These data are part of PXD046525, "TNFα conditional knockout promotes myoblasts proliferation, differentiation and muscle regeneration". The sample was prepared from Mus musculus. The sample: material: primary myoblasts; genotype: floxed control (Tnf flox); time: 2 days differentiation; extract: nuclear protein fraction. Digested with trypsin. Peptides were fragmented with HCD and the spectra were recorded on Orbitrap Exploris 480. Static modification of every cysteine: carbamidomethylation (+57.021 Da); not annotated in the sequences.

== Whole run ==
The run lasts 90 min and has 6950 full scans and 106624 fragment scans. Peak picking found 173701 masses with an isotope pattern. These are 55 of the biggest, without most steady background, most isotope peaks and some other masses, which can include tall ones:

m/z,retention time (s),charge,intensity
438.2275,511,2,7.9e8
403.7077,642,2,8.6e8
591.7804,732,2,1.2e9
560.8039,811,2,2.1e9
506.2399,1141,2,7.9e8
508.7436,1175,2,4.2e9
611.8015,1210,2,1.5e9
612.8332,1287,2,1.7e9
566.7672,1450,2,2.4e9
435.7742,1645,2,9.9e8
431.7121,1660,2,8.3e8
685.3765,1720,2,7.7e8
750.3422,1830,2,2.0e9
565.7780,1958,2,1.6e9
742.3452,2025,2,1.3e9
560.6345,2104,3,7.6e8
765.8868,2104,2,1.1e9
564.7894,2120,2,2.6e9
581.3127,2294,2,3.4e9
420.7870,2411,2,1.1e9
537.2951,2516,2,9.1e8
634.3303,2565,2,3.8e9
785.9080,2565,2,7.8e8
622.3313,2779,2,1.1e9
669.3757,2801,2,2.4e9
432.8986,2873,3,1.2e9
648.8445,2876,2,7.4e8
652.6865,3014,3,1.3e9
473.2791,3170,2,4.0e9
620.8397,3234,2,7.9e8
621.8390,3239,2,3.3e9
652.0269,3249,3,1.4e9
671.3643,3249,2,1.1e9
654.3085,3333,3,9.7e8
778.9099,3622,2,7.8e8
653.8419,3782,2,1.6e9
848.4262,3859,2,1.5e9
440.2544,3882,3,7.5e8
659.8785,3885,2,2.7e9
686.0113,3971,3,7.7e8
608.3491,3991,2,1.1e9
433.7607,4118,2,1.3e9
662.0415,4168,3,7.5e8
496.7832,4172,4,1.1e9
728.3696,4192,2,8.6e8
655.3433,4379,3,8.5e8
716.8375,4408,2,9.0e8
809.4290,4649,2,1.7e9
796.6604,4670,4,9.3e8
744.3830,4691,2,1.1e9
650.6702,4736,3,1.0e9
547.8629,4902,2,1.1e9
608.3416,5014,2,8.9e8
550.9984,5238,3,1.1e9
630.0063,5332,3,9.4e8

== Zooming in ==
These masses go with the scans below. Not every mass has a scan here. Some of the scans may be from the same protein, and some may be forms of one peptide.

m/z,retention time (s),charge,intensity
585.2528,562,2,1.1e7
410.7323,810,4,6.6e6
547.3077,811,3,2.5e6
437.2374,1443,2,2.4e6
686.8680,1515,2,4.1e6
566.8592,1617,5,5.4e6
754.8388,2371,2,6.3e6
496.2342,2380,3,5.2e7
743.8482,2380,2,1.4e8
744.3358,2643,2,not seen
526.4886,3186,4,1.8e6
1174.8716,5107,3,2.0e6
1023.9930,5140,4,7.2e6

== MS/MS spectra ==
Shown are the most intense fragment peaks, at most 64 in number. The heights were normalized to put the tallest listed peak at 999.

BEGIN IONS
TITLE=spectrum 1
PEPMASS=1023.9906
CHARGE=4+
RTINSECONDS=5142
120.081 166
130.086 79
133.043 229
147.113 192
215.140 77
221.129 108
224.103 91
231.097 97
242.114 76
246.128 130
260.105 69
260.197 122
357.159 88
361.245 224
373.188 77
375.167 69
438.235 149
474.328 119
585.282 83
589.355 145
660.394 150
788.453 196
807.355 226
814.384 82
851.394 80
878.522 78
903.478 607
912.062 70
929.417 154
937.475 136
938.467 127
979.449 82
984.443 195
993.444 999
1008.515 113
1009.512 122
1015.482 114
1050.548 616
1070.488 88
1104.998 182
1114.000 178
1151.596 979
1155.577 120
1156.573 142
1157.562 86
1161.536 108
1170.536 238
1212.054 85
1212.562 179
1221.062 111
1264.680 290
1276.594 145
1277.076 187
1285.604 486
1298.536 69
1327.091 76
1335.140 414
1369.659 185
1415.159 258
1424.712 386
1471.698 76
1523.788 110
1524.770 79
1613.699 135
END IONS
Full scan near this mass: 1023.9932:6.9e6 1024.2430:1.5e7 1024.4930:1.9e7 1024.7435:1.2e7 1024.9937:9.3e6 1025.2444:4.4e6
Leading candidate: EDGTWGTEHREPAFPFQPGSITEVCITFDQADLTIK, 0.99
Protein: Galectin-1 (Lgals1, P16045)
Explained peaks:
993.444  b17^2+
1151.596  y10
1050.548  y9
903.478  y8
1424.712  y12
1264.680  y11
1170.536  b21^2+
133.043  immonium C(cam)
807.355  b14^2+
361.245  y3
788.453  y7
984.443  b17-H2O^2+
147.113  y1
1277.076  b23-NH3^2+
1104.998  b20-H2O^2+
1212.562  b22-NH3^2+
1114.000  b20^2+
120.081  immonium F
929.417  b16^2+
660.394  y6
1276.594  b23-H2O^2+
589.355  y5
1613.699  b14
260.197  y2
474.328  y4
1221.062  b22^2+
1523.788  y13
1161.536  b21-H2O^2+
231.097  int. TE
224.103  int. PGS-H2O
357.159  int. CIT-H2O
1070.488  b19^2+
1212.054  b22-H2O^2+
814.384  b22^3+
130.086  y1-NH3
215.140  int. IT
373.188  int. PFQ
242.114  int. PGS
375.167  int. CIT
1298.536  b11
260.105  int. VC

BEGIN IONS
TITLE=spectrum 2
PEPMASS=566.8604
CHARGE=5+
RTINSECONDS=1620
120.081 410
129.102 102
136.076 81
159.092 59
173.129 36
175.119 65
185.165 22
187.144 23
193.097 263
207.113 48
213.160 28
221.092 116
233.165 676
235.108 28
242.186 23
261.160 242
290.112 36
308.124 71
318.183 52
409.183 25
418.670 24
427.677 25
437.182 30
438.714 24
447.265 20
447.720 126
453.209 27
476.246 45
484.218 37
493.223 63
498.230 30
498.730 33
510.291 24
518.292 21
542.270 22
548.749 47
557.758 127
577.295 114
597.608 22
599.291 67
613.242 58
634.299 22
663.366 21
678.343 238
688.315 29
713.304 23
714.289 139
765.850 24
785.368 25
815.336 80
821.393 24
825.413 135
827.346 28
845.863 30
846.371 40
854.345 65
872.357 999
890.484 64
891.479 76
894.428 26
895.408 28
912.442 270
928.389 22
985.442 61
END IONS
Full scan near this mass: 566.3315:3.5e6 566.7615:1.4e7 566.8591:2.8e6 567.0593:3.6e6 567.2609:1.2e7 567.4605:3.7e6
Leading candidate: FNAHGDANTIVCNTKEDGTWGTEHR, 0.90
Protein: Galectin-1 (Lgals1, P16045)
Explained peaks:
120.081  immonium F
599.291  y5
175.119  y1
159.092  immonium W
846.371  y14^2+ isotope
845.863  y14^2+
827.346  b8
895.408  y15^2+
785.368  y6
765.850  y13^2+
713.304  b7
542.270  y4
928.389  b9
Probable second peptide in the scan: FLGTTCYDR (2+, m/z 566.76): b2 261.160, b3 318.183, y3 453.209, y4 613.242, y5 714.289, y6 815.336, y7 872.357, y8 985.442

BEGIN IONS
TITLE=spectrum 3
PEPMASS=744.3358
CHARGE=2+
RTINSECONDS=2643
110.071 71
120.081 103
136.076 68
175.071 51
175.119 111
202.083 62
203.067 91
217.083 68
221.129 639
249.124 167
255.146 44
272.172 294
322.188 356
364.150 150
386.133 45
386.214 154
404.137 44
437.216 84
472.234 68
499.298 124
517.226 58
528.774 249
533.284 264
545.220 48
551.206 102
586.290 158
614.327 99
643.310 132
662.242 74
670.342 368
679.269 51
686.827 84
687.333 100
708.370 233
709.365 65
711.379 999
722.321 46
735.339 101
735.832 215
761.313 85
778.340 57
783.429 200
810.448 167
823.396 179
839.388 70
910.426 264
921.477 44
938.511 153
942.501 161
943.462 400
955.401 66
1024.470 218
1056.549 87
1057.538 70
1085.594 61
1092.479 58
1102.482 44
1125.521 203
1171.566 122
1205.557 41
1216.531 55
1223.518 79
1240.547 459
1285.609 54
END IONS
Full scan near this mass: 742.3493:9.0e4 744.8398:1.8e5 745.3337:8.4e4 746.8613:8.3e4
Leading candidate: DSNN(deam)LCLHFNPR, 0.90
Protein: Galectin-1 (Lgals1, P16045)
Explained peaks:
943.462  y7
670.342  y5
272.172  y2
533.284  y4
528.774  y8^2+
735.832  p-NH3^2+
783.429  y6
586.290  y9^2+
386.214  y3
643.310  y10^2+
1171.566  y9
175.119  y1
120.081  immonium F
735.339  p-H2O^2+
687.333  y11^2+ isotope
203.067  b2
1056.549  y8
686.827  y11^2+
110.071  immonium H
472.234  y7^2+
955.401  b8
517.226  a5
1285.609  y10
175.071  a2
545.220  b5
255.146  y2-NH3

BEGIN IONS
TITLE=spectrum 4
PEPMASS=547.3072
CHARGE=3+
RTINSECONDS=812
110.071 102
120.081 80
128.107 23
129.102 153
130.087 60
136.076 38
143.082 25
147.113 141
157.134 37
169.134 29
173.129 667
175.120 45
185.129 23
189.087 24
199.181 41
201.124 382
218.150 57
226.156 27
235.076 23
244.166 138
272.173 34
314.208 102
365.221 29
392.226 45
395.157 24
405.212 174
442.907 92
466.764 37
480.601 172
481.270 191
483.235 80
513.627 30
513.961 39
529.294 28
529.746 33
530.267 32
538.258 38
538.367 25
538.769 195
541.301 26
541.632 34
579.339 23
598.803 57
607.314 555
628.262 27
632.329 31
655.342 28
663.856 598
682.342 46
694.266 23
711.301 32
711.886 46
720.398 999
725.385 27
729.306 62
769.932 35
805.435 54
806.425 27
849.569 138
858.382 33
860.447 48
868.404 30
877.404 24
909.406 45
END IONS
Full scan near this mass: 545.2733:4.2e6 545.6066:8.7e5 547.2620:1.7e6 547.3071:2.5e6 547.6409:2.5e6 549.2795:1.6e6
Leading candidate: TVILHDRPEVAHPR, 0.99
Protein: SAFB-like transcription modulator (Sltm, Q8CH25)
Explained peaks:
720.398  y12^2+
173.129  a2
663.856  y11^2+
607.314  y10^2+
201.124  b2
481.270  y8^2+
480.601  y12^3+
110.071  immonium H
314.208  b3
442.907  y11^3+
598.803  y10-NH3^2+
805.435  y7
711.886  y12-NH3^2+
175.120  y1
513.961  y13^3+ isotope
769.932  y13^2+
272.173  y2
541.632  p-NH3^3+
530.267  y9-NH3^2+
513.627  y13^3+
655.342  y11-NH3^2+
541.301  p-H2O^3+
579.339  y5

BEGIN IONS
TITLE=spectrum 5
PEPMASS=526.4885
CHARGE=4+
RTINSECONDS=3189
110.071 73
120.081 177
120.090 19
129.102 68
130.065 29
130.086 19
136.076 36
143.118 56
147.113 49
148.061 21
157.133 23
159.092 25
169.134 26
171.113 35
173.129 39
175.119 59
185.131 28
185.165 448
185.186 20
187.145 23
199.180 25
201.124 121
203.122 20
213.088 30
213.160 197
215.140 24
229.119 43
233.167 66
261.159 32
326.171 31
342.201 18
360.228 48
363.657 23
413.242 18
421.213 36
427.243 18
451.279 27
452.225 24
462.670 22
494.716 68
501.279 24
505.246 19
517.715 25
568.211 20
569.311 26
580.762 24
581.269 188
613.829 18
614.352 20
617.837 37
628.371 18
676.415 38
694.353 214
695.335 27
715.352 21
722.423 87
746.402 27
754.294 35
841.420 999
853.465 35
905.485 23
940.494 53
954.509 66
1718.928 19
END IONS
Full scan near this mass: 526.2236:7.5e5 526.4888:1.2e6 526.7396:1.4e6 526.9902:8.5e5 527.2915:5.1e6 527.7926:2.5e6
Leading candidate: none found
Some peaks fit a peptide that may have been co-isolated: VIFLENYR (2+, m/z 527.29): y1 175.119, b2 213.160, b3 360.228, y3 452.225, y4 581.269, y5 694.353, y6 841.420, y7 954.509

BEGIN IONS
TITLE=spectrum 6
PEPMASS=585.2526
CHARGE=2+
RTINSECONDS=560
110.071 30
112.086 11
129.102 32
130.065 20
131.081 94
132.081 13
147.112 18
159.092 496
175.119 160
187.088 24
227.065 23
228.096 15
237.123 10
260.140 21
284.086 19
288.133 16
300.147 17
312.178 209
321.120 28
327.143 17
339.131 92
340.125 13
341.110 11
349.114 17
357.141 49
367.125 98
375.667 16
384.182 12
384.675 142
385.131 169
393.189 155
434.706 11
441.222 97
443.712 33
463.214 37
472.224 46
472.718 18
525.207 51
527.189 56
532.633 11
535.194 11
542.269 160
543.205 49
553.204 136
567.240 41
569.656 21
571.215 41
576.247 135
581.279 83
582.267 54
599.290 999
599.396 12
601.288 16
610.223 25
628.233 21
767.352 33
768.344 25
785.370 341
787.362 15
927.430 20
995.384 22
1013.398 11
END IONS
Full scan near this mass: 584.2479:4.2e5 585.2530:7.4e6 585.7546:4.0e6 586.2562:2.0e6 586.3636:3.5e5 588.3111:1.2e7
Leading candidate: ED(-h2o)GTWGTEHR, 0.40 or E(-h2o)DGTWGTEHR, 0.35 or EDGT(-h2o)WGTEHR, 0.15
Protein: Galectin-1 (Lgals1, P16045)
Explained peaks, assuming the first:
599.290  y5
159.092  immonium W
785.370  y6
312.178  y2
385.131  b4
542.269  y4
175.119  y1
393.189  y6^2+
384.675  y6-NH3^2+
553.204  b5-H2O
576.247  p-H2O^2+
367.125  b4-H2O
441.222  y3
581.279  y5-H2O
582.267  y5-NH3
357.141  a4
472.224  y8^2+
571.215  b5
463.214  y8-H2O^2+
767.352  y6-H2O
443.712  y7^2+
110.071  immonium H
610.223  b6-H2O
768.344  y6-NH3
227.065  b2
995.384  b9
628.233  b6
260.140  int. TW-CO
284.086  b3
300.147  y5^2+
288.133  int. TW
384.182  y6-H2O^2+
434.706  y7-H2O^2+
112.086  immonium R-NH3

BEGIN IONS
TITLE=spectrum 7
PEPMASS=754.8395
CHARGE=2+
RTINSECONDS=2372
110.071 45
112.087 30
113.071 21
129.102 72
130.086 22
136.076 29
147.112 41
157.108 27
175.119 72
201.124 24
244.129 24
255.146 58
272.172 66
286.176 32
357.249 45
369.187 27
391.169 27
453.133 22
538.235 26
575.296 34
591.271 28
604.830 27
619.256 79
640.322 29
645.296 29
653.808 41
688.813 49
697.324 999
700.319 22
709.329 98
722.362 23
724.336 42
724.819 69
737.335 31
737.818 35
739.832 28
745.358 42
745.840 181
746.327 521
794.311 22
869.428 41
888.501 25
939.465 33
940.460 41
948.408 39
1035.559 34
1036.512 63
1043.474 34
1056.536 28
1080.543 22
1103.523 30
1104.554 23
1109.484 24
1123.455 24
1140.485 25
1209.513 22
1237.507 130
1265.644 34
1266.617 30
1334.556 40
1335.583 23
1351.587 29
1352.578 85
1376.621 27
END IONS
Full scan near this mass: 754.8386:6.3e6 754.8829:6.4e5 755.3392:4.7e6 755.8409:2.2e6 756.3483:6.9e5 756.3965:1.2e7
Leading candidate: no reliable match

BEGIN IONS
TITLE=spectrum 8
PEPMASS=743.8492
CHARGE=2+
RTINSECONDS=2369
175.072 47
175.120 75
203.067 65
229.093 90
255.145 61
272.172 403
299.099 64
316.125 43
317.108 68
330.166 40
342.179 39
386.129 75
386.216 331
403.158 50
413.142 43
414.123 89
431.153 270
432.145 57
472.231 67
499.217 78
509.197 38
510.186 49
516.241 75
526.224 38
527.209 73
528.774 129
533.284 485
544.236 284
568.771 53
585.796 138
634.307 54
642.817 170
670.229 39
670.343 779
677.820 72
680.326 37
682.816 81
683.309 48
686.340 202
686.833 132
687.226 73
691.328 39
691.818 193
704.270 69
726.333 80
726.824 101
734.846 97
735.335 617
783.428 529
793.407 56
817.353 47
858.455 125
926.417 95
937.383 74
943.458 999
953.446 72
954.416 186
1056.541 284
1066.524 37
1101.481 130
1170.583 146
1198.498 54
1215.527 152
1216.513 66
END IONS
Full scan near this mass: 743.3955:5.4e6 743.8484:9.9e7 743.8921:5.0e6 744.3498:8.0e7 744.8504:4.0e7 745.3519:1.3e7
Compared with scan 3, the neutral mass is about 0.97 Da lighter. Recurring here: that scan's y3, y4, y5, y6, y7, y7^2+, y8 and y8^2+. Shifted by that mass, divided by the ion's charge: scan 3's b5 to 544.236, b8 to 954.416, y9 to 1170.583, y9^2+ to 585.796, y10^2+ to 642.817.
Leading candidate: DSNNLCLHFNPR, 0.99
Protein: Galectin-1 (Lgals1, P16045)
Explained peaks:
943.458  y7
670.343  y5
735.335  p-NH3^2+
783.428  y6
533.284  y4
272.172  y2
386.216  y3
1056.541  y8
544.236  b5
431.153  b4
686.340  y11^2+
954.416  b8
642.817  y10^2+
1215.527  b10
1170.583  y9
585.796  y9^2+
1101.481  b9
528.774  y8^2+
734.846  p-H2O^2+
926.417  a8
229.093  int. NN
414.123  b4-NH3
516.241  a5
175.120  y1
937.383  b8-NH3
527.209  b5-NH3
677.820  y11-NH3^2+
704.270  b6
317.108  b3
472.231  y7^2+
203.067  b2
299.099  b3-H2O
255.145  y2-NH3
1198.498  b10-NH3
634.307  y10-NH3^2+
403.158  a4
817.353  b7
175.072  a2
316.125  int. SNN
413.142  b4-H2O
342.179  int. NNL
526.224  b5-H2O

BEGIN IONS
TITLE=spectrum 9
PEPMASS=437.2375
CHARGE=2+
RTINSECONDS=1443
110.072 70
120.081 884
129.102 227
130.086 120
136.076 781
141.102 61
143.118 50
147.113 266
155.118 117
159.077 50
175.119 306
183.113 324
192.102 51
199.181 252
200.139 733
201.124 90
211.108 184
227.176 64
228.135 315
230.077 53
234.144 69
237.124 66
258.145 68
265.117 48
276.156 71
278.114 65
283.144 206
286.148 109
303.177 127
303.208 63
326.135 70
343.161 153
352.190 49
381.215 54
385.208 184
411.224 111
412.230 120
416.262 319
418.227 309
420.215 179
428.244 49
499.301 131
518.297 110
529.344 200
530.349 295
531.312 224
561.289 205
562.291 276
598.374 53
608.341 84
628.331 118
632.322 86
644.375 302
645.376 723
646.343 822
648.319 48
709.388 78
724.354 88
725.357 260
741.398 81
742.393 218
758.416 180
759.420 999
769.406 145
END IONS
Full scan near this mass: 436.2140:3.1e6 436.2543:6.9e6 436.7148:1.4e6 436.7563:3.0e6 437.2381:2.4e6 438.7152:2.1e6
Leading candidate: NLDIN(deam)GVK, 0.98
Protein: SAFB-like transcription modulator (Sltm, Q8CH25)
Explained peaks:
759.420  y7
646.343  y6
200.139  a2
228.135  b2
418.227  y4
147.113  y1
129.102  y1-H2O
531.312  y5
742.393  y7-NH3
385.208  int. IN(deam)GV
211.108  b2-NH3
343.161  b3
130.086  y1-NH3
628.331  y6-H2O
326.135  b3-NH3
303.208  y3

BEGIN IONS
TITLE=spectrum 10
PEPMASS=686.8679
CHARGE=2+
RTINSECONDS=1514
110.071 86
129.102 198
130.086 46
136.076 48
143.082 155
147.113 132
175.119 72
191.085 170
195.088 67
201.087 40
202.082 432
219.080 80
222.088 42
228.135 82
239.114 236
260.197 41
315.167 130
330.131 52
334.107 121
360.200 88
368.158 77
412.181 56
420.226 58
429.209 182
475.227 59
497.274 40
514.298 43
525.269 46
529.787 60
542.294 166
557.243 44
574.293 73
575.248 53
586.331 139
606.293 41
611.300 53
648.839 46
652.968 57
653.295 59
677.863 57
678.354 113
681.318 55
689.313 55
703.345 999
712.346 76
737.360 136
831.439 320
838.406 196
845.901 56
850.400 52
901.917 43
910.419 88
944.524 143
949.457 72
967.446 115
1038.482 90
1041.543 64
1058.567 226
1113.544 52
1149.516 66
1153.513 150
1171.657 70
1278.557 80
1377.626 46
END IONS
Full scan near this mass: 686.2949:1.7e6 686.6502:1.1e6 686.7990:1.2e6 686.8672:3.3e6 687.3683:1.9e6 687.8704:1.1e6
Leading candidate: SNLNLKPGECLK, 0.99
Protein: Galectin-1 (Lgals1, P16045)
Explained peaks:
703.345  y6
202.082  b2
831.439  y7
1058.567  y9
129.102  y1-H2O
429.209  b4
542.294  b5
944.524  y8
586.331  y10^2+
147.113  y1
315.167  b3
678.354  p-NH3^2+
228.135  int. NL
1171.657  y10
1041.543  y9-NH3
529.787  y9^2+
420.226  y3
677.863  p-H2O^2+
412.181  b4-NH3
1113.544  b10
130.086  y1-NH3
525.269  b5-NH3
557.243  int. PGECL
514.298  a5
606.293  y5
260.197  y2

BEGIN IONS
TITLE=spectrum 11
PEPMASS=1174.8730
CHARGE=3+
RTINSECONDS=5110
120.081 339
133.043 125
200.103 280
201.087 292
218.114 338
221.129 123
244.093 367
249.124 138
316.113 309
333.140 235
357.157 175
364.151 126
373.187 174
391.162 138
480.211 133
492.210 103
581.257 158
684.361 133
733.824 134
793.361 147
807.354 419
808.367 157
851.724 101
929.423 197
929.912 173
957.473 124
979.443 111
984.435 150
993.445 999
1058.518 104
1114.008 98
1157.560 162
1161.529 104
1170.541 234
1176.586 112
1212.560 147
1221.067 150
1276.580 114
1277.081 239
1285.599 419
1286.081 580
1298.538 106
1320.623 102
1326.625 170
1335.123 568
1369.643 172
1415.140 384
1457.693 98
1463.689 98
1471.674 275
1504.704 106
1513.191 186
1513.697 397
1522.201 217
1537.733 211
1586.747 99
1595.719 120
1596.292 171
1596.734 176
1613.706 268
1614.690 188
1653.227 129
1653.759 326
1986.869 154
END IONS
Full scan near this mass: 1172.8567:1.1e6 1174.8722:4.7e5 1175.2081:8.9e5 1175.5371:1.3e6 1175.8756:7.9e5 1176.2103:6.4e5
Relative to scan 1, the neutral mass is about 570.34 Da lighter. Shared peaks include scan 1's b11, b14, b14^2+, b16^2+, b17^2+, b20^2+, b21^2+ and b22^2+. Moved by the same mass: that scan's y7 to 218.114 (y2 here), y8 to 333.140 (y3 here), y9 to 480.211 (y4 here), y10 to 581.257 (y5 here).
Leading candidate: EDGTWGTEHREPAFPFQPGSITEVCITFDQA, 0.99
Protein: Galectin-1 (Lgals1, P16045)
Explained peaks:
993.445  b17^2+
1335.123  b24^2+
807.354  b14^2+
1285.599  b23^2+
1513.697  b27-NH3^2+
1415.140  b25^2+
244.093  int. DQ
120.081  immonium F
218.114  y2
316.113  y3-NH3
201.087  y2-NH3
200.103  y2-H2O
1471.674  b26^2+
1613.706  b14
1277.081  b23-NH3^2+
333.140  y3
1170.541  b21^2+
1522.201  b27^2+
1537.733  y14
929.423  b16^2+
1513.191  b27-H2O^2+
373.187  int. PFQ
1326.625  b24-NH3^2+
581.257  y5
984.435  b17-H2O^2+
1221.067  b22^2+
1212.560  b22-NH3^2+
249.124  int. TF
391.162  int. FDQ
733.824  b13^2+
480.211  y4
364.151  int. TFD
133.043  immonium C(cam)
221.129  int. TF-CO
1595.719  b28^2+
1276.580  b23-H2O^2+
1298.538  b11
1161.529  b21-H2O^2+
492.210  int. TFDQ
1586.747  b28-H2O^2+
1114.008  b20^2+

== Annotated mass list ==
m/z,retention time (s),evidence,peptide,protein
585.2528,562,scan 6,ED(-h2o)GTWGTEHR (site uncertain),Lgals1
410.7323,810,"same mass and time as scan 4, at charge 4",TVILHDRPEVAHPR,Sltm
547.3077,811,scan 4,TVILHDRPEVAHPR,Sltm
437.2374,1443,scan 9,NLDIN(deam)GVK,Sltm
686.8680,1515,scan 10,SNLNLKPGECLK,Lgals1
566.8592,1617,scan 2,FNAHGDANTIVCNTKEDGTWGTEHR,Lgals1
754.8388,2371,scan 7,unknown,-
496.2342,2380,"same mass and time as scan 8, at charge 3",DSNNLCLHFNPR,Lgals1
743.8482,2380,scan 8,DSNNLCLHFNPR,Lgals1
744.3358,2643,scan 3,DSNN(deam)LCLHFNPR,Lgals1
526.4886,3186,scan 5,unknown,-
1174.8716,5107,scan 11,EDGTWGTEHREPAFPFQPGSITEVCITFDQA,Lgals1
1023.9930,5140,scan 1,EDGTWGTEHREPAFPFQPGSITEVCITFDQADLTIK,Lgals1

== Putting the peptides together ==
- Scans 1, 2, 3, 6, 8, 10 and 11: 6 peptides of Galectin-1 (Lgals1, P16045). These scans cover residues 8-19 and 38-100 of its 135 residues.
- Scans 4 and 9: 2 peptides of SAFB-like transcription modulator (Sltm, Q8CH25). These scans cover residues 38-45 and 852-865 of its 1031 residues.